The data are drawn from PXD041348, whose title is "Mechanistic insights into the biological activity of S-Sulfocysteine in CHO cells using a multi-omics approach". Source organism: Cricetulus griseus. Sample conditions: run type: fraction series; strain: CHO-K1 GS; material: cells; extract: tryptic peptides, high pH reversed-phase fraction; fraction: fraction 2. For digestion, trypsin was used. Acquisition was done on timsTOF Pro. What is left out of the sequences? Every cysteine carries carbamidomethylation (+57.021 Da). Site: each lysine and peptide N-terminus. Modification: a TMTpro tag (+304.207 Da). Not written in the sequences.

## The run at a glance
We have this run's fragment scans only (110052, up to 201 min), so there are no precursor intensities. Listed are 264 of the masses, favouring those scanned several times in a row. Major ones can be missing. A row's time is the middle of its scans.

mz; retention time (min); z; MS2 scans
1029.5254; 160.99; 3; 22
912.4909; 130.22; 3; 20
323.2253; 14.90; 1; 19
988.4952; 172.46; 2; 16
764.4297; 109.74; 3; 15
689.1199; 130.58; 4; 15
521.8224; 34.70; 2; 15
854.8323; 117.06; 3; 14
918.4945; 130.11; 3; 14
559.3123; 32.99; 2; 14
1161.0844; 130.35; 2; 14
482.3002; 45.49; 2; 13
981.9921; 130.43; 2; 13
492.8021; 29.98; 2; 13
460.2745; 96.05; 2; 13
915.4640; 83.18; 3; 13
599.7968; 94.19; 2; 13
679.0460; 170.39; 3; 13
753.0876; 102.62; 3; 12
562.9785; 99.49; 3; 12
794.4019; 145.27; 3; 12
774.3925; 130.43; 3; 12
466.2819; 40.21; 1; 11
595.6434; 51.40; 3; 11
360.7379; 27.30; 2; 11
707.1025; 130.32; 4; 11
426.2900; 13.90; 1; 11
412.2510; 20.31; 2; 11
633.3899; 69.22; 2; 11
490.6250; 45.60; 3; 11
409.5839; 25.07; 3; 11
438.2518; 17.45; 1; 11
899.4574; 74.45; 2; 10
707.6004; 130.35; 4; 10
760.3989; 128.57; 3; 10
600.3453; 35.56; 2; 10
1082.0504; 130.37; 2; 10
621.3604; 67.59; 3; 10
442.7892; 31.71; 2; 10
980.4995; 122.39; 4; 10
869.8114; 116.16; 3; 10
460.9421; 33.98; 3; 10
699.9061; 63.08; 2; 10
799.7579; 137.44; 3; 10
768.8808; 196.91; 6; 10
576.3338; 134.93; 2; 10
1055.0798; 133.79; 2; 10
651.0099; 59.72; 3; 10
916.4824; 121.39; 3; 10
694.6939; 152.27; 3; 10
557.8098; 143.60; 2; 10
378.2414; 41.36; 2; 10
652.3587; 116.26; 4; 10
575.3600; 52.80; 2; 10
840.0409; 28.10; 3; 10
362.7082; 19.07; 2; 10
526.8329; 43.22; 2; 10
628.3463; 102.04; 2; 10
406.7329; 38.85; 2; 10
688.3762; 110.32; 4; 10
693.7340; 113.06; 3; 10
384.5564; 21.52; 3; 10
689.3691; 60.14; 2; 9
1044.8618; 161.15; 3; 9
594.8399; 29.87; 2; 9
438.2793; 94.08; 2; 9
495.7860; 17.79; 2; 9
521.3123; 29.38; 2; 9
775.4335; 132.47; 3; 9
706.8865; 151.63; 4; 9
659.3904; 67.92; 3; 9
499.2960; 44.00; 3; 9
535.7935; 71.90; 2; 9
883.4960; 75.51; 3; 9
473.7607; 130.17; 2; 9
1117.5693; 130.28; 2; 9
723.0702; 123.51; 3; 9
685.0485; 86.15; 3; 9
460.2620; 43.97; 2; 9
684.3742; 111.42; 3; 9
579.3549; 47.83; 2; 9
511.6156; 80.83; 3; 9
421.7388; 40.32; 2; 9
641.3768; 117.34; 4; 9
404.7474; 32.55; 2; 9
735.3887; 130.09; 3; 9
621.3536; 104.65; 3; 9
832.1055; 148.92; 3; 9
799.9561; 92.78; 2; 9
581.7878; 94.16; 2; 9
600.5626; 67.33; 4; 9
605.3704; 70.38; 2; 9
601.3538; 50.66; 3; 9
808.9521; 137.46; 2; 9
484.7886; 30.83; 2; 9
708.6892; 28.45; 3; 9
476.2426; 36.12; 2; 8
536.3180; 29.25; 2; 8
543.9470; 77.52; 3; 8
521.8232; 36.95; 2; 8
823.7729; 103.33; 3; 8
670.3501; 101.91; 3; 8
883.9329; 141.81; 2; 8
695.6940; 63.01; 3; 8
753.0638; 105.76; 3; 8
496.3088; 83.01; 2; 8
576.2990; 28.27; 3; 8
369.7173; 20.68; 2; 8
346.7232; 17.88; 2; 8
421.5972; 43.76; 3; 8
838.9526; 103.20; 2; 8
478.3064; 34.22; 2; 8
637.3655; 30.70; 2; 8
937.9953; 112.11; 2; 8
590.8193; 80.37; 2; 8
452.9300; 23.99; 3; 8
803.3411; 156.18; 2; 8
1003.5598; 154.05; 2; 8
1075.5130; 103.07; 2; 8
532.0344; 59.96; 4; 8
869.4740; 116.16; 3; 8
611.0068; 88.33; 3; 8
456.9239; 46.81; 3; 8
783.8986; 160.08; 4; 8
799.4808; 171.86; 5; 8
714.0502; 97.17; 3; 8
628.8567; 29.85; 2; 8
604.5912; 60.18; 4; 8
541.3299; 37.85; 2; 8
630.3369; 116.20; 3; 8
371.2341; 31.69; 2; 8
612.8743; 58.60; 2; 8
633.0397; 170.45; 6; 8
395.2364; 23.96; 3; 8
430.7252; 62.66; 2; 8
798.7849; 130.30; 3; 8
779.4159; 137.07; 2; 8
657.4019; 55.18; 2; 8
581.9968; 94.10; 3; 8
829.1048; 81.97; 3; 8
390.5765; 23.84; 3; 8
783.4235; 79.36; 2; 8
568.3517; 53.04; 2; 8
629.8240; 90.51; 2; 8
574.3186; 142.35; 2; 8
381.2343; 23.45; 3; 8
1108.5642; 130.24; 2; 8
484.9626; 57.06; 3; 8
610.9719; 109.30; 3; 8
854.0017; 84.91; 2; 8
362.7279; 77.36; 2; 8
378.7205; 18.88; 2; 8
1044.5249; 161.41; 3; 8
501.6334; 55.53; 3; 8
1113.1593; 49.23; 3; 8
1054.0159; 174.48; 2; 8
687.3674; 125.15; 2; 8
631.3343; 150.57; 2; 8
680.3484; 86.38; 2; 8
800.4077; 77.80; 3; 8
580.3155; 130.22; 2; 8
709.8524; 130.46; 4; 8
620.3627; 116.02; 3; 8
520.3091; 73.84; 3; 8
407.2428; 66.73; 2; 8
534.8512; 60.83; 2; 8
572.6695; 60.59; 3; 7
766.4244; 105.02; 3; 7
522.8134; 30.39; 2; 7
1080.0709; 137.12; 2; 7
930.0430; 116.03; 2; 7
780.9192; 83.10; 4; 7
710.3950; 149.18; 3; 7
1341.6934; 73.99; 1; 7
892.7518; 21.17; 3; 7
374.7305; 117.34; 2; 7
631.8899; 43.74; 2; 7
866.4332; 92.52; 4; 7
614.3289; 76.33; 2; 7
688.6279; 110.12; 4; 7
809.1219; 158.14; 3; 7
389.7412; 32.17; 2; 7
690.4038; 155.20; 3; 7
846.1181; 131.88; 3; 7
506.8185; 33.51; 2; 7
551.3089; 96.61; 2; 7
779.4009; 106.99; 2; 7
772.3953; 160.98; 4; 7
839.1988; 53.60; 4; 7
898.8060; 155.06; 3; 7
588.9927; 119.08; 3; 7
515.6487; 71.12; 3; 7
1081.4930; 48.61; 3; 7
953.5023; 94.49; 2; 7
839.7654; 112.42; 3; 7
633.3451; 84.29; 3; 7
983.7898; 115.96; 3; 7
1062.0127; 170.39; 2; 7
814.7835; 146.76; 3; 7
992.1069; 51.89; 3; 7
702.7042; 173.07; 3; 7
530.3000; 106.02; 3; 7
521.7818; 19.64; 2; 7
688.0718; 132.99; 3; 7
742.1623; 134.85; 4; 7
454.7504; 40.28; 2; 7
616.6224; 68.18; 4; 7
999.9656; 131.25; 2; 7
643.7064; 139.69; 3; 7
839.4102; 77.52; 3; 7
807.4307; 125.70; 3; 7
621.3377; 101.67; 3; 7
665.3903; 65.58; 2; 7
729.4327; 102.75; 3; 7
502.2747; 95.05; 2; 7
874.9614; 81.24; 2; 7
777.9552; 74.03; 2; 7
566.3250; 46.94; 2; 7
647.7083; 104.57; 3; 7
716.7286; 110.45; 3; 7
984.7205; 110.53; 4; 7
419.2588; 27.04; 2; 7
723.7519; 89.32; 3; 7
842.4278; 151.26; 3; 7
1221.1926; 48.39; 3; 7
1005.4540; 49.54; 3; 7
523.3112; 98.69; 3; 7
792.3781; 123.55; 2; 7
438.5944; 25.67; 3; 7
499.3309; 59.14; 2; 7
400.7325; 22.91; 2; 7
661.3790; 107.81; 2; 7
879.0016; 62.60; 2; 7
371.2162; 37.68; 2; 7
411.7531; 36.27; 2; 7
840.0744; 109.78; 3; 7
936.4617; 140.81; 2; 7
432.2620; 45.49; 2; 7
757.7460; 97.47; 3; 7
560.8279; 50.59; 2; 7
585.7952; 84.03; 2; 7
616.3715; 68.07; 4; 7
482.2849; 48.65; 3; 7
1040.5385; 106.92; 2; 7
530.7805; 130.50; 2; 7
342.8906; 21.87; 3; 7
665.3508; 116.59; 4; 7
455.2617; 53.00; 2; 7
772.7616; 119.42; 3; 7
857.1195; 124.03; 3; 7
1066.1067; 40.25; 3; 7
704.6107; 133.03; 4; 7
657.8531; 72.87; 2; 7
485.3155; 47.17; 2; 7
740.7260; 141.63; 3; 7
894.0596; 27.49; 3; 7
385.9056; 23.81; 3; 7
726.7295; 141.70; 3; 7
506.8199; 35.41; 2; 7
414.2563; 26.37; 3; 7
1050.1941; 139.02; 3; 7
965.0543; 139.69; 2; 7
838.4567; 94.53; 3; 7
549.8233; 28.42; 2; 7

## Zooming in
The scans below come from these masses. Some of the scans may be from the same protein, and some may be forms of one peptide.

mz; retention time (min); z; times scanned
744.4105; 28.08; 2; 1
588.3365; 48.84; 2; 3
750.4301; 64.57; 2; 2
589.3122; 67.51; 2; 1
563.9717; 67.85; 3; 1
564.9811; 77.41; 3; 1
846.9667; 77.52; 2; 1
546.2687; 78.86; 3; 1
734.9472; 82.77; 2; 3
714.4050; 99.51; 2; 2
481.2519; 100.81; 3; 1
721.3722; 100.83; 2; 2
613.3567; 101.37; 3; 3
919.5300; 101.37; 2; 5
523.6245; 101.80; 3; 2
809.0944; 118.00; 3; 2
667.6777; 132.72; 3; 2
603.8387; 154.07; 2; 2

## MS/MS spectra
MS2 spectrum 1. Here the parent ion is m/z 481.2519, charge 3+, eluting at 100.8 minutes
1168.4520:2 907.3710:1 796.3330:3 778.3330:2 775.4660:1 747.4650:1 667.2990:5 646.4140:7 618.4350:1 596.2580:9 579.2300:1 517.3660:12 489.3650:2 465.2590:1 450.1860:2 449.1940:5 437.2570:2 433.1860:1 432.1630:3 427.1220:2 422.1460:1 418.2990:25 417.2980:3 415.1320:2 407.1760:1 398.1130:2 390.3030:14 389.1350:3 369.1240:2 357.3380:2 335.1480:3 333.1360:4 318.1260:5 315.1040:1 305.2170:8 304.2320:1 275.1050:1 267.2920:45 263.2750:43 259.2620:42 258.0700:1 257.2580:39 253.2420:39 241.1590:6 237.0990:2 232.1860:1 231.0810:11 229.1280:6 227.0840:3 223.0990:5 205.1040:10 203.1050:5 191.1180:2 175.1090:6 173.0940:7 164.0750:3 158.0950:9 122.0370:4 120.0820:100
Proposed peptide: LVEEAFNCR [confident]
From: Thimet oligopeptidase (I79_013857, G3HSM3)
Ions assigned: 120.0820 -> Imm-F; 158.0950 -> y1-NH3+; 305.2170 -> tag ion; 318.1260 -> y2-NH3+; 335.1480 -> y2+; 390.3030 -> a1+; 418.2990 -> b1+; 432.1630 -> y3-NH3+; 449.1940 -> y3+; 489.3650 -> a2+; 517.3660 -> b2+; 579.2300 -> y4-NH3+; 596.2580 -> y4+; 646.4140 -> b3+; 667.2990 -> y5+; 775.4660 -> b4+; 778.3330 -> y6-H2O+; 796.3330 -> y6+; 907.3710 -> y7-H2O+

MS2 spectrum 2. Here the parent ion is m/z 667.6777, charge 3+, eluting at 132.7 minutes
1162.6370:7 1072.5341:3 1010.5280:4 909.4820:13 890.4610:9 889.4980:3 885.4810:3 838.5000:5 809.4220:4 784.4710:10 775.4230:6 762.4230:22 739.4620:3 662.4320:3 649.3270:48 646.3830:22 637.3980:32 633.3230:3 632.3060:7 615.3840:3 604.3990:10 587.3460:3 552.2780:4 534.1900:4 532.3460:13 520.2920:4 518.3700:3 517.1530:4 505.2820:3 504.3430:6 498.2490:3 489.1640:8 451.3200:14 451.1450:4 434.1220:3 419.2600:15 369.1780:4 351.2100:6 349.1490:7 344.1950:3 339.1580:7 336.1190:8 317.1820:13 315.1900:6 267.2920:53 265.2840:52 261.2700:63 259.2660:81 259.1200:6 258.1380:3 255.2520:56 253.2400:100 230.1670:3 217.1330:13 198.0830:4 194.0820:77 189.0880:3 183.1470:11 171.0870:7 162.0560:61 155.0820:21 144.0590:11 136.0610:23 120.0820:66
Proposed peptide: NLNEDTTFLPFTRE [confident]
From: Thimet oligopeptidase (I79_013857, G3HSM3)
Ions assigned: 120.0820 -> Imm-F; 419.2600 -> b1+; 504.3430 -> a2+; 505.2820 -> int(FLPF); 532.3460 -> b2+; 552.2780 -> y4+; 632.3060 -> y5-NH3+; 646.3830 -> b3+; 649.3270 -> y5+; 762.4230 -> y6+; 775.4230 -> b4+; 890.4610 -> b5+; 909.4820 -> y7+; 1010.5280 -> y8+

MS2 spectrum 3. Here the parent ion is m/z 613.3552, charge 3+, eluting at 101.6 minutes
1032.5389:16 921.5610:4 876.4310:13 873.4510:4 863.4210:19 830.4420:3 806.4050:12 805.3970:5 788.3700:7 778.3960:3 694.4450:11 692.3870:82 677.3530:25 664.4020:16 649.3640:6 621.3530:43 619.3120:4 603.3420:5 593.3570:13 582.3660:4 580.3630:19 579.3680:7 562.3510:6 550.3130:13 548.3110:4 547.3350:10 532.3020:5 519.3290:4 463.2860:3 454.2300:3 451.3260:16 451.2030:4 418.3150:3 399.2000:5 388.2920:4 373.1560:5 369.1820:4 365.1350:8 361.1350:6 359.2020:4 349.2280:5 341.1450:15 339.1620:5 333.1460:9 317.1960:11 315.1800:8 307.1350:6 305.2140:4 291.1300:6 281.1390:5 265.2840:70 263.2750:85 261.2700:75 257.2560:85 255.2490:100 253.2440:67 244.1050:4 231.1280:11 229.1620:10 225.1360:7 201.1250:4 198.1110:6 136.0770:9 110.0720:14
Proposed peptide: TGSAAPQDLLEK [confident]
From: Thimet oligopeptidase (I79_013857, G3HSM3)
Ions assigned: 305.2140 -> tag ion; 341.1450 -> int(PQD); 451.3260 -> y1+; 454.2300 -> int(PQDL); 463.2860 -> b2+; 532.3020 -> b3-H2O+; 550.3130 -> b3+; 562.3510 -> y2-H2O+; 580.3630 -> y2+; 593.3570 -> a4+; 603.3420 -> b4-H2O+; 621.3530 -> b4+; 692.3870 -> b5+; 921.5610 -> y5+; 1032.5389 -> b8+

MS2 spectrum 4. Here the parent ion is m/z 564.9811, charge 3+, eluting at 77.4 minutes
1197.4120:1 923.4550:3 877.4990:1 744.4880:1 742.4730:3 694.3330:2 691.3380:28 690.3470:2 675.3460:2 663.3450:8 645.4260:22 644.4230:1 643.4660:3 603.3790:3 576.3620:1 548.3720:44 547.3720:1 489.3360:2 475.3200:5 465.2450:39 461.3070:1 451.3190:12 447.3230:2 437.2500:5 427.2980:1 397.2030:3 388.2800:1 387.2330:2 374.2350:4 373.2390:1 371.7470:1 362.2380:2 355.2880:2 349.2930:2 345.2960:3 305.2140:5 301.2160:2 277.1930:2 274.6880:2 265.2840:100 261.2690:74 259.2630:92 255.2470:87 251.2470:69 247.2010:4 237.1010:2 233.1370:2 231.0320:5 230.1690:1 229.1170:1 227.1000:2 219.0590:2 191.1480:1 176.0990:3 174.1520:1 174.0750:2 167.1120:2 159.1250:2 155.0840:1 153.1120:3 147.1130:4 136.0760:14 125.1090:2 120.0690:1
Proposed peptide: CPEPYPPPK [confident]
From: Small proline-rich protein 2H isoform X2 (LOC100754646, A0A9J7F751)
Ions assigned: 136.0760 -> Imm-Y; 274.6880 -> y2++; 305.2140 -> tag ion; 371.7470 -> y4++; 437.2500 -> a1+; 451.3190 -> y1+; 465.2450 -> b1+; 548.3720 -> y2+; 645.4260 -> y3+; 663.3450 -> a3+; 691.3380 -> b3+; 742.4730 -> y4+

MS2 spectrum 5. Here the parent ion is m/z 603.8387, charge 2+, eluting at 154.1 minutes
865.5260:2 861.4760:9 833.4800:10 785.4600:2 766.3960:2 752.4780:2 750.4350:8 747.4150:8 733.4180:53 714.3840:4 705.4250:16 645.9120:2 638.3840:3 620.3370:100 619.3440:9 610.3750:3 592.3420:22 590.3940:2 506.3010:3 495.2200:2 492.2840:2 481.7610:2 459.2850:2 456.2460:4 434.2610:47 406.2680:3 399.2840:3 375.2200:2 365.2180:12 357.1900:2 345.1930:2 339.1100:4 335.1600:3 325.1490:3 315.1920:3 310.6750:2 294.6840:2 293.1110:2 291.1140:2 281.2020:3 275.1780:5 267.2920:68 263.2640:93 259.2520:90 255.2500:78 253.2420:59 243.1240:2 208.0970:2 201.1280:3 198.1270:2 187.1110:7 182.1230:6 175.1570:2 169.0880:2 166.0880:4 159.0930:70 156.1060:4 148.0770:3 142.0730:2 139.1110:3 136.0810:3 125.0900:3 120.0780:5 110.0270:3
Proposed peptide: EWLQVDL [likely]
From: Neuropilin (Nrp2, A0A8C2LGC6), if the peptide is right
Ions assigned: 159.0930 -> Imm-W; 406.2680 -> a1+; 434.2610 -> b1+; 456.2460 -> y4-H2O+; 592.3420 -> a2+; 620.3370 -> b2+; 705.4250 -> a3+; 733.4180 -> b3+; 833.4800 -> a4+; 861.4760 -> b4+

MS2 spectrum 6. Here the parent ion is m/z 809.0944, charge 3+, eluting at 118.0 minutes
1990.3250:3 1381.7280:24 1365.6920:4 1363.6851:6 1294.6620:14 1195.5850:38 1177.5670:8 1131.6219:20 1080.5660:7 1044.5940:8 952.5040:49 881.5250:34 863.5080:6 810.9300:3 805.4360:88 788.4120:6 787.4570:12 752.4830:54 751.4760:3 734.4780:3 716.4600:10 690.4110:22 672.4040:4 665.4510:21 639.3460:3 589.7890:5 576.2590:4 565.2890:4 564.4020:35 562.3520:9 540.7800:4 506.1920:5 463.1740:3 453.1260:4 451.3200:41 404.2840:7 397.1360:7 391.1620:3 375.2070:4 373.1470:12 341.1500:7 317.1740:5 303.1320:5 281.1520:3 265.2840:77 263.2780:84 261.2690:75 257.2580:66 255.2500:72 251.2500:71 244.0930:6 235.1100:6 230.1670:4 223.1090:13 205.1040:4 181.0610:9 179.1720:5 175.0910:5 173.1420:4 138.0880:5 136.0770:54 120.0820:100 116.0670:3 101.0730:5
Proposed peptide: VGTQDFQDVSYESTLK [confident]
From: Thimet oligopeptidase (I79_013857, G3HSM3)
Ions assigned: 120.0820 -> Imm-F; 136.0770 -> Imm-Y; 244.0930 -> int(QD); 391.1620 -> int(QDF); 404.2840 -> b1+; 451.3200 -> y1+; 506.1920 -> int(DFQD); 562.3520 -> b3+; 564.4020 -> y2+; 665.4510 -> y3+; 672.4040 -> b4-H2O+; 690.4110 -> b4+; 734.4780 -> y4-H2O+; 752.4830 -> y4+; 788.4120 -> b5-NH3+; 805.4360 -> b5+; 810.9300 -> y11++; 863.5080 -> y5-H2O+; 881.5250 -> y5+; 952.5040 -> b6+; 1044.5940 -> y6+; 1080.5660 -> b7+; 1131.6219 -> y7+; 1195.5850 -> b8+; 1294.6620 -> b9+; 1363.6851 -> b10-H2O+

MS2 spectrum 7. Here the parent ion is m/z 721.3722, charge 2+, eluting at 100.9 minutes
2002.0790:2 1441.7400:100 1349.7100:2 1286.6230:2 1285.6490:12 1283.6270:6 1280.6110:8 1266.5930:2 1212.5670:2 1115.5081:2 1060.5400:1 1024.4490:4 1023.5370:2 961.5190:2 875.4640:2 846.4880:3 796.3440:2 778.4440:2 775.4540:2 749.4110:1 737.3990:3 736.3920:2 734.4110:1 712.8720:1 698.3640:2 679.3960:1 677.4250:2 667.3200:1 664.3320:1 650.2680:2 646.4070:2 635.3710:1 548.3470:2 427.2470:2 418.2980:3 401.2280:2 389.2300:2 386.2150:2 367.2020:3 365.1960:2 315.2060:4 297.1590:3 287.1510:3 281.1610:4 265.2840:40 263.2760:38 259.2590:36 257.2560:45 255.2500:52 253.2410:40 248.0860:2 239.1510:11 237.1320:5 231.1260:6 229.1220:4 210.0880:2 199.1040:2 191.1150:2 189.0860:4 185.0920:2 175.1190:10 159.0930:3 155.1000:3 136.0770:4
The same neutral mass as scan 1, in a different charge state and at about the same time. Shared peaks include that scan's b1+, b3+, b4+ and y6+.
Proposed peptide: LVEEAFNCR [probable]
From: Thimet oligopeptidase (I79_013857, G3HSM3)
Ions assigned: 175.1190 -> y1+; 418.2980 -> b1+; 646.4070 -> b3+; 650.2680 -> y5-NH3+; 775.4540 -> b4+; 796.3440 -> y6+; 846.4880 -> b5+; 1024.4490 -> y8+; 1441.7400 -> p+

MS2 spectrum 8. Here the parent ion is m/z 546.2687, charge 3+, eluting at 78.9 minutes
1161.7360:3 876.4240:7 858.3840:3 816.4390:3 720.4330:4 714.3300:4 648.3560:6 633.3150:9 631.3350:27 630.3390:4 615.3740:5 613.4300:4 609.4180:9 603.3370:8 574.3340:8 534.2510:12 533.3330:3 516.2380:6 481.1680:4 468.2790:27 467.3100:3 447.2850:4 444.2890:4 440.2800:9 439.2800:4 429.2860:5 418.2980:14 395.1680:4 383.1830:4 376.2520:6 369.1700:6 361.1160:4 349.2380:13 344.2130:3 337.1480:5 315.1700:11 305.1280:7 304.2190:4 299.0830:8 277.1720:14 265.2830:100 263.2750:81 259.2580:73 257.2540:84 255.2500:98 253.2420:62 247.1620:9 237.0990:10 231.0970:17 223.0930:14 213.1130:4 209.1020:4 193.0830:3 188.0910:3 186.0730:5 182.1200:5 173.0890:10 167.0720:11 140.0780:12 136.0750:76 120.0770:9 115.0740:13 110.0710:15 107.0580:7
Proposed peptide: YYMNQVEETR [confident]
From: Thimet oligopeptidase (I79_013857, G3HSM3)
Ions assigned: 136.0750 -> Imm-Y; 440.2800 -> a1+; 468.2790 -> b1+; 516.2380 -> y4-H2O+; 534.2510 -> y4+; 603.3370 -> a2+; 631.3350 -> b2+; 633.3150 -> y5+; 858.3840 -> y7-NH3+; 876.4240 -> b4+

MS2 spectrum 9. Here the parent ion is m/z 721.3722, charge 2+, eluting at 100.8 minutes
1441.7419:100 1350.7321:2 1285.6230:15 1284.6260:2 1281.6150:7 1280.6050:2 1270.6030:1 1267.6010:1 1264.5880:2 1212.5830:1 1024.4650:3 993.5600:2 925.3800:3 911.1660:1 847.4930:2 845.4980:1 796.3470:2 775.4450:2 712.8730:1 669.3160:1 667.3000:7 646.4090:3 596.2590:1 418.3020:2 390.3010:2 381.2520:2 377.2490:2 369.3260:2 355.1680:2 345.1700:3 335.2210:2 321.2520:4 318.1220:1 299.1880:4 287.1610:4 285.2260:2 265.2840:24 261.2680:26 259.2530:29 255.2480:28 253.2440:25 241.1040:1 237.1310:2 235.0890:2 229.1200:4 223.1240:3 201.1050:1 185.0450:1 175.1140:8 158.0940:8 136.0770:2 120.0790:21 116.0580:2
Same precursor as scan 7 and at about the same time. Shared peaks include scan 7's b1+, b3+, b4+, y6+ and y8+.
Proposed peptide: LVEEAFNCR [confident]
From: Thimet oligopeptidase (I79_013857, G3HSM3)
Ions assigned: 120.0790 -> Imm-F; 158.0940 -> y1-NH3+; 318.1220 -> y2-NH3+; 390.3010 -> a1+; 418.3020 -> b1+; 596.2590 -> y4+; 646.4090 -> b3+; 667.3000 -> y5+; 712.8730 -> p-NH3++; 775.4450 -> b4+; 796.3470 -> y6+; 925.3800 -> y7+; 993.5600 -> b6+; 1024.4650 -> y8+; 1441.7419 -> p+

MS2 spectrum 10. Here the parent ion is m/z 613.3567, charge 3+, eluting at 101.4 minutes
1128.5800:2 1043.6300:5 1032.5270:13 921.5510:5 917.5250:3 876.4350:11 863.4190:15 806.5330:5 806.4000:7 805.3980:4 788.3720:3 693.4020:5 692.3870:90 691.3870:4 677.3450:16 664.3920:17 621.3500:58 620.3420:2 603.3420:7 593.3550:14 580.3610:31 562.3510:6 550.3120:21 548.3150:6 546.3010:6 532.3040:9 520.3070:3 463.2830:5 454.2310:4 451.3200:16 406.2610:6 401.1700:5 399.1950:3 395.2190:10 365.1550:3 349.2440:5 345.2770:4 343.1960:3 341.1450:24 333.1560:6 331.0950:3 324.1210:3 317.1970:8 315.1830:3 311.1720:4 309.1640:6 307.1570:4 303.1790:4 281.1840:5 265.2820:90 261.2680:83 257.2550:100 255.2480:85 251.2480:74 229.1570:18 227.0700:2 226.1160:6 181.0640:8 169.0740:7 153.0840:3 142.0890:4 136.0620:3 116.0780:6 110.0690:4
The same precursor as scan 3 and at about the same time. Recurring here: that scan's b2+, b3+, b4+, b5+, b8+, y1+, y2+ and y5+.
Proposed peptide: TGSAAPQDLLEK [confident]
From: Thimet oligopeptidase (I79_013857, G3HSM3)
Ions assigned: 341.1450 -> int(PQD); 406.2610 -> b1+; 451.3200 -> y1+; 454.2310 -> int(PQDL); 463.2830 -> b2+; 532.3040 -> b3-H2O+; 550.3120 -> b3+; 562.3510 -> y2-H2O+; 580.3610 -> y2+; 593.3550 -> a4+; 603.3420 -> b4-H2O+; 621.3500 -> b4+; 664.3920 -> a5+; 692.3870 -> b5+; 806.5330 -> y4+; 921.5510 -> y5+; 1032.5270 -> b8+; 1128.5800 -> b9-NH3+
Further peaks fit a co-eluting peptide: GWEEGVAQMSVGQR, 3+, precursor 613.31. Ions: 303.1790 -> y2+; 546.3010 -> y5+; 548.3150 -> b2+; 805.3980 -> y7+; 806.4000 -> b4+; 863.4190 -> b5+; 876.4350 -> y8+

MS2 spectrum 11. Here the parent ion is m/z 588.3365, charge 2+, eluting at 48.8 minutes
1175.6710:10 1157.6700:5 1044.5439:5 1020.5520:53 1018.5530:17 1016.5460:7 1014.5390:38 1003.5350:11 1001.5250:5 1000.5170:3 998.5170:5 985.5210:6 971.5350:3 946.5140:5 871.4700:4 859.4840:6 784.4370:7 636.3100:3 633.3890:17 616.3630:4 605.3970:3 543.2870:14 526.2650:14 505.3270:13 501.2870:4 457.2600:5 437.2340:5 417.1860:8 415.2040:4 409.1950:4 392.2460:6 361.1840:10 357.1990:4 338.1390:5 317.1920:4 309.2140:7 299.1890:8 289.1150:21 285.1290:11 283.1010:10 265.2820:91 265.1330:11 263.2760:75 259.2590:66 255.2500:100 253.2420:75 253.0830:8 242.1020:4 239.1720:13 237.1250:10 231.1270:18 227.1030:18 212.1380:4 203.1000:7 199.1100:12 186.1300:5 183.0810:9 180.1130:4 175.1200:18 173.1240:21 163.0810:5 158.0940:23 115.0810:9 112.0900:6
Proposed peptide: SLQPEAAR [possible]
From: Thimet oligopeptidase (I79_013857, G3HSM3), if the peptide is right
Ions assigned: 158.0940 -> y1-NH3+; 175.1200 -> y1+; 317.1920 -> y3+; 392.2460 -> b1+; 505.3270 -> b2+; 526.2650 -> y5-NH3+; 543.2870 -> y5+; 605.3970 -> a3+; 616.3630 -> b3-NH3+; 633.3890 -> b3+; 784.4370 -> y7+; 859.4840 -> b5+; 1175.6710 -> p+

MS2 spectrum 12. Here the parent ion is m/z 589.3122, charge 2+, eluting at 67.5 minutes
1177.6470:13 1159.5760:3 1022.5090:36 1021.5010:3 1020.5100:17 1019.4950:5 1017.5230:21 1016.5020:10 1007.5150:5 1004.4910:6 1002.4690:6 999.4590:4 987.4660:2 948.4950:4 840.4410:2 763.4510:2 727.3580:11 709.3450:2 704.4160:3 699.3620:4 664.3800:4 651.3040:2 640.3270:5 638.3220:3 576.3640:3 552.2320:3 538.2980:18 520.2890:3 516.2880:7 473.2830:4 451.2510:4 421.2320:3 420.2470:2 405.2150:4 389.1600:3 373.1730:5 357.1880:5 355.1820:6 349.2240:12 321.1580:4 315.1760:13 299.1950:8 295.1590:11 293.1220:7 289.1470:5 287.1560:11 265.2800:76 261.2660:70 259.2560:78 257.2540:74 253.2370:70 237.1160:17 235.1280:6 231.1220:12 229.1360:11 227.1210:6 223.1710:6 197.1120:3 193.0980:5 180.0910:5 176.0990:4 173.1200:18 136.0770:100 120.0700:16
Proposed peptide: YGDSLYR [probable]
From: Nucleolar GTP-binding protein 1 (Gtpbp4, G3GR93)
Ions assigned: 136.0770 -> Imm-Y; 321.1580 -> y2-NH3+; 520.2890 -> y4-H2O+; 538.2980 -> y4+; 640.3270 -> b3+; 699.3620 -> a4+; 709.3450 -> b4-H2O+; 727.3580 -> b4+; 840.4410 -> b5+

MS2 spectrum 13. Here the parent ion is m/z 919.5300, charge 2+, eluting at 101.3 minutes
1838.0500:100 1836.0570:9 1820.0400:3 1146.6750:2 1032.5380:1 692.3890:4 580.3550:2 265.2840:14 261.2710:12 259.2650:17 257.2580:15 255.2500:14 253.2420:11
The same neutral mass as scan 3, in a different charge state and at about the same time. Shared peaks include scan 3's b5+, b8+ and y2+.
Proposed peptide: TGSAAPQDLLEK [probable]
From: Thimet oligopeptidase (I79_013857, G3HSM3)
Ions assigned: 580.3550 -> y2+; 692.3890 -> b5+; 1032.5380 -> b8+; 1146.6750 -> y7+; 1838.0500 -> p+

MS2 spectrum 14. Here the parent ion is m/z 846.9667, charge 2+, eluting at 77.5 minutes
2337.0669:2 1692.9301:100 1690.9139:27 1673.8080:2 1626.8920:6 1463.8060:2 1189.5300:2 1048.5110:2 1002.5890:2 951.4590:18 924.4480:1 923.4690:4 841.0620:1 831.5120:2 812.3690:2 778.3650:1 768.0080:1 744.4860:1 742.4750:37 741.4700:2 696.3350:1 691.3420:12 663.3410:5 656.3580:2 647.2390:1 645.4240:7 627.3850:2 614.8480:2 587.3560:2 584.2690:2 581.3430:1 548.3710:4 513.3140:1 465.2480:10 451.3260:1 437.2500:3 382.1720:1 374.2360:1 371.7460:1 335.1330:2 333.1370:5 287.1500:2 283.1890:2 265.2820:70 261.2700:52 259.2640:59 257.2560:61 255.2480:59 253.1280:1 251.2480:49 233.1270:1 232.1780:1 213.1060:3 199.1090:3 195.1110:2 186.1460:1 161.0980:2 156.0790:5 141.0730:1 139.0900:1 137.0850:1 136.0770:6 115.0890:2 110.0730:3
The same neutral mass as scan 4, in a different charge state and at about the same time. Shared peaks include that scan's b1+, b3+, y1+, y2+, y3+, y4+ and y4++.
Proposed peptide: CPEPYPPPK [confident]
From: Small proline-rich protein 2H isoform X2 (LOC100754646, A0A9J7F751)
Ions assigned: 136.0770 -> Imm-Y; 371.7460 -> y4++; 437.2500 -> a1+; 451.3260 -> y1+; 465.2480 -> b1+; 548.3710 -> y2+; 614.8480 -> y8++; 645.4240 -> y3+; 663.3410 -> a3+; 691.3420 -> b3+; 742.4750 -> y4+; 923.4690 -> a5+; 951.4590 -> b5+; 1002.5890 -> y6+; 1048.5110 -> b6+; 1692.9301 -> p+

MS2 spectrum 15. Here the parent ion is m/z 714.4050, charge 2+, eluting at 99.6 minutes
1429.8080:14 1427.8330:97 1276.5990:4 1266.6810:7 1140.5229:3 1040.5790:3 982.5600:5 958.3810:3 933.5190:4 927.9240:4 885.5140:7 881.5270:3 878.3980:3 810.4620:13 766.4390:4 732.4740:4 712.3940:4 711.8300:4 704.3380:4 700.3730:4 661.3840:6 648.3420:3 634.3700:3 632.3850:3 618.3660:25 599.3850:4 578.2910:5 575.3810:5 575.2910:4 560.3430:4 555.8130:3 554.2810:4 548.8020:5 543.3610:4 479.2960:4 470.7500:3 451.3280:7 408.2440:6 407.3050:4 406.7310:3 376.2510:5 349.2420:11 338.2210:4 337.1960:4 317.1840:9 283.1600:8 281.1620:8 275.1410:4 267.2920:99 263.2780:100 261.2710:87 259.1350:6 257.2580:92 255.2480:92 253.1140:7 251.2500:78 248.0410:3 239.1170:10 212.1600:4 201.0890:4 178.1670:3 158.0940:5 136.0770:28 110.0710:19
Proposed peptide: none found

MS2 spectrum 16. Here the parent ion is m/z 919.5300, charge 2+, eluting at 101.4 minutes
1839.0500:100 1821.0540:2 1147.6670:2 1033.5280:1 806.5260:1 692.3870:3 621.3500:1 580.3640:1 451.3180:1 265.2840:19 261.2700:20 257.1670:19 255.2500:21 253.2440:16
The same neutral mass as scan 3, at another charge and at about the same time. The peaks in common include that scan's b4+, b5+, y1+ and y2+.
Proposed peptide: TGSAAPQDLLEK [probable]
From: Thimet oligopeptidase (I79_013857, G3HSM3)
Ions assigned: 451.3180 -> y1+; 580.3640 -> y2+; 621.3500 -> b4+; 692.3870 -> b5+; 806.5260 -> y4+

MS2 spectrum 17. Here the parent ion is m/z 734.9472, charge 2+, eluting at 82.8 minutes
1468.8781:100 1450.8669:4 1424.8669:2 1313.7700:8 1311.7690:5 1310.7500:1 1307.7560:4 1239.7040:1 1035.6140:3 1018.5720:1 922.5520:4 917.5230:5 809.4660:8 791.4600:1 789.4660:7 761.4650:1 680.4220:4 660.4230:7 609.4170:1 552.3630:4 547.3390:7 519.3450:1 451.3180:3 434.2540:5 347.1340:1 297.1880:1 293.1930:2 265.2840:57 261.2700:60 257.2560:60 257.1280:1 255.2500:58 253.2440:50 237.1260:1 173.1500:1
Proposed peptide: ELIEQTK [probable]
From: Thimet oligopeptidase (I79_013857, G3HSM3)
Ions assigned: 434.2540 -> b1+; 451.3180 -> y1+; 519.3450 -> a2+; 547.3390 -> b2+; 552.3630 -> y2+; 660.4230 -> b3+; 680.4220 -> y3+; 761.4650 -> a4+; 789.4660 -> b4+; 791.4600 -> y4-H2O+; 809.4660 -> y4+; 917.5230 -> b5+; 922.5520 -> y5+; 1018.5720 -> b6+; 1468.8781 -> p+

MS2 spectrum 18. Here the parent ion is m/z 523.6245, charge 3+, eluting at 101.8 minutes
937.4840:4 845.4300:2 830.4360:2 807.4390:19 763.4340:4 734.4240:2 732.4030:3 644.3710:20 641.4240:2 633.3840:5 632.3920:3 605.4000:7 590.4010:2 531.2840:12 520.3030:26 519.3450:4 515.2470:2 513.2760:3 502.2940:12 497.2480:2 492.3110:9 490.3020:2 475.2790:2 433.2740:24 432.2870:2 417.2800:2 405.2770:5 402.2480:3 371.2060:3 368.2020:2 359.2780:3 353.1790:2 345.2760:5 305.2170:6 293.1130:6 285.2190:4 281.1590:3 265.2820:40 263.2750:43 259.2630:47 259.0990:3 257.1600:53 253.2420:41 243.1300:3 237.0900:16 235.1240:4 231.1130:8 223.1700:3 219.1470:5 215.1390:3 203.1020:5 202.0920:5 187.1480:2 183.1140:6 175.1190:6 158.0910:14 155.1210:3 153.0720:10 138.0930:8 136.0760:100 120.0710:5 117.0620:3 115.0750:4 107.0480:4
Proposed peptide: QSLEYLEQVR [confident]
From: Nucleolar GTP-binding protein 1 (Gtpbp4, G3GR93)
Ions assigned: 136.0760 -> Imm-Y; 158.0910 -> y1-NH3+; 175.1190 -> y1+; 257.1600 -> y2-NH3+; 293.1130 -> int(EY); 402.2480 -> y3+; 405.2770 -> a1+; 433.2740 -> b1+; 492.3110 -> a2+; 502.2940 -> b2-H2O+; 513.2760 -> y4-H2O+; 520.3030 -> b2+; 531.2840 -> y4+; 605.4000 -> a3+; 633.3840 -> b3+; 644.3710 -> y5+; 807.4390 -> y6+

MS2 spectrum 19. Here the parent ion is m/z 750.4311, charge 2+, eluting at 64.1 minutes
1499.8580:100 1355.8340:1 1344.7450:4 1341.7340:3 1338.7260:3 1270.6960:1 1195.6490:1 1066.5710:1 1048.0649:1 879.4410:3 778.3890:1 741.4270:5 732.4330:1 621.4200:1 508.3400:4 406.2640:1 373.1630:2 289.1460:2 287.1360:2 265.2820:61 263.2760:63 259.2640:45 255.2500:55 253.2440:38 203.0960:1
Proposed peptide: TASGEEIGK [possible]
From: Thimet oligopeptidase (I79_013857, G3HSM3), if the peptide is right
Ions assigned: 406.2640 -> b1+; 508.3400 -> y2+; 621.4200 -> y3+; 741.4270 -> p-H2O++; 879.4410 -> b6+; 1499.8580 -> p+

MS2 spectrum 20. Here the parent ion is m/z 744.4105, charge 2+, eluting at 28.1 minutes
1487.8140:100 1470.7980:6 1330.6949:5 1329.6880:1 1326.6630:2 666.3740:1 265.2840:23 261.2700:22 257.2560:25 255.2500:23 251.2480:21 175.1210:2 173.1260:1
Proposed peptide: EAECSKR [possible]
From: Thimet oligopeptidase (I79_013857, G3HSM3), if the peptide is right
Ions assigned: 175.1210 -> y1+; 1487.8140 -> p+

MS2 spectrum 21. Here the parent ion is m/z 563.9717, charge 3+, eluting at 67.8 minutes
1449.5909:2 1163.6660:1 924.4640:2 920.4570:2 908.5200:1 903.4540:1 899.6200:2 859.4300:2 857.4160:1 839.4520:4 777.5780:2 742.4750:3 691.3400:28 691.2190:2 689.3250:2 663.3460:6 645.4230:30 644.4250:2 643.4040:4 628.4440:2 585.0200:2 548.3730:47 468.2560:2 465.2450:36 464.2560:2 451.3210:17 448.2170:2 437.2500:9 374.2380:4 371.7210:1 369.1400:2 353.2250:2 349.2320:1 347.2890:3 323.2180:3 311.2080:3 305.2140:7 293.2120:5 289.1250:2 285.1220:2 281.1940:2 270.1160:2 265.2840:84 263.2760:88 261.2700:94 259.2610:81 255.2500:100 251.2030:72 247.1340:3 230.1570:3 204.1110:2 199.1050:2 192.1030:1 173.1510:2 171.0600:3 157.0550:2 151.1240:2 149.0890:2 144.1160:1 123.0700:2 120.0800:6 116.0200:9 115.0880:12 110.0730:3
Proposed peptide: CPEPCPPPK [confident]
From: Small proline-rich protein 2H isoform X2 (LOC100754646, A0A9J7F751)
Ions assigned: 305.2140 -> tag ion; 323.2180 -> y3++; 437.2500 -> a1+; 451.3210 -> y1+; 465.2450 -> b1+; 548.3730 -> y2+; 645.4230 -> y3+; 663.3460 -> a3+; 691.3400 -> b3+; 742.4750 -> y4+

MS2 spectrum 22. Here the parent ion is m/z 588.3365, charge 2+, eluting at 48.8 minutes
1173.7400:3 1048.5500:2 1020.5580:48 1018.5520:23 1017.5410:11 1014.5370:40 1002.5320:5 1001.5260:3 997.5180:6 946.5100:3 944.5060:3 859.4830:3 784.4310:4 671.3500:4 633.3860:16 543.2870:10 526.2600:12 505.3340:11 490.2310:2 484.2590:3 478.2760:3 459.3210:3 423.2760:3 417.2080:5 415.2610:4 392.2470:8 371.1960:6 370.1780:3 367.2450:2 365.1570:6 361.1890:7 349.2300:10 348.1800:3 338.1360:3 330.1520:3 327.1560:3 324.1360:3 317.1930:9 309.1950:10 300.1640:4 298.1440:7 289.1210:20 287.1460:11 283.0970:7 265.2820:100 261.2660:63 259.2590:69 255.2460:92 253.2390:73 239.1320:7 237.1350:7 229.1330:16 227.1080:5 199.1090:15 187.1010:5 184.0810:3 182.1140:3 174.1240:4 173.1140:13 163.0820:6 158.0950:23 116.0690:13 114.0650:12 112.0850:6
Proposed peptide: SLQPEAAR [possible]
From: Thimet oligopeptidase (I79_013857, G3HSM3), if the peptide is right
Ions assigned: 158.0950 -> y1-NH3+; 229.1330 -> y2-NH3+; 300.1640 -> y3-NH3+; 317.1930 -> y3+; 392.2470 -> b1+; 505.3340 -> b2+; 526.2600 -> y5-NH3+; 543.2870 -> y5+; 633.3860 -> b3+; 671.3500 -> y6+; 784.4310 -> y7+; 859.4830 -> b5+

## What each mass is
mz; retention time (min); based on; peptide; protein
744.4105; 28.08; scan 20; EAECSKR (uncertain); Thimet oligopeptidase (G3HSM3), if the peptide is right
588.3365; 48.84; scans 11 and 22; SLQPEAAR (uncertain); Thimet oligopeptidase (G3HSM3), if the peptide is right
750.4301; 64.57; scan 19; TASGEEIGK (only a guess); Thimet oligopeptidase (G3HSM3), if the peptide is right
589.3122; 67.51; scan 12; YGDSLYR; Gtpbp4
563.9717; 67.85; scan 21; CPEPCPPPK; Small proline-rich protein 2H isoform X2 (A0A9J7F751)
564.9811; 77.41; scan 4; CPEPYPPPK; Small proline-rich protein 2H isoform X2 (A0A9J7F751)
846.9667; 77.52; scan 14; CPEPYPPPK; Small proline-rich protein 2H isoform X2 (A0A9J7F751)
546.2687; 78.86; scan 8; YYMNQVEETR; Thimet oligopeptidase (G3HSM3)
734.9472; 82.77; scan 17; ELIEQTK; Thimet oligopeptidase (G3HSM3)
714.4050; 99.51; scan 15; no label; -
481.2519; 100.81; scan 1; LVEEAFNCR; Thimet oligopeptidase (G3HSM3)
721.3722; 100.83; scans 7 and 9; LVEEAFNCR; Thimet oligopeptidase (G3HSM3)
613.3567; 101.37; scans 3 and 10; TGSAAPQDLLEK; Thimet oligopeptidase (G3HSM3)
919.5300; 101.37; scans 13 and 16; TGSAAPQDLLEK; Thimet oligopeptidase (G3HSM3)
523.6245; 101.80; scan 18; QSLEYLEQVR; Gtpbp4
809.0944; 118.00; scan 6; VGTQDFQDVSYESTLK; Thimet oligopeptidase (G3HSM3)
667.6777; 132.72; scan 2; NLNEDTTFLPFTRE; Thimet oligopeptidase (G3HSM3)
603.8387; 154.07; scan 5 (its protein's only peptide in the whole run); EWLQVDL (uncertain); Nrp2, if the peptide is right (rests on one peptide)

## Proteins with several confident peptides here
- Scans 1, 2, 3, 6, 7, 8, 9, 10, 13, 16 and 17: 6 peptides of Thimet oligopeptidase (I79_013857, G3HSM3). These scans cover residues 39-45, 51-66, 181-194, 239-247, 339-348 and 527-538 of its 687 residues. Scans 11, 19, 20 and 22 may belong here too.
- Scans 4, 14 and 21: 2 peptides of Small proline-rich protein 2H isoform X2 (LOC100754646, A0A9J7F751). These scans cover residues 23-40 of its 153 residues.
- Scans 12 and 18: 2 peptides of Nucleolar GTP-binding protein 1 (Gtpbp4, G3GR93). These scans cover residues 119-125 and 146-155 of its 634 residues.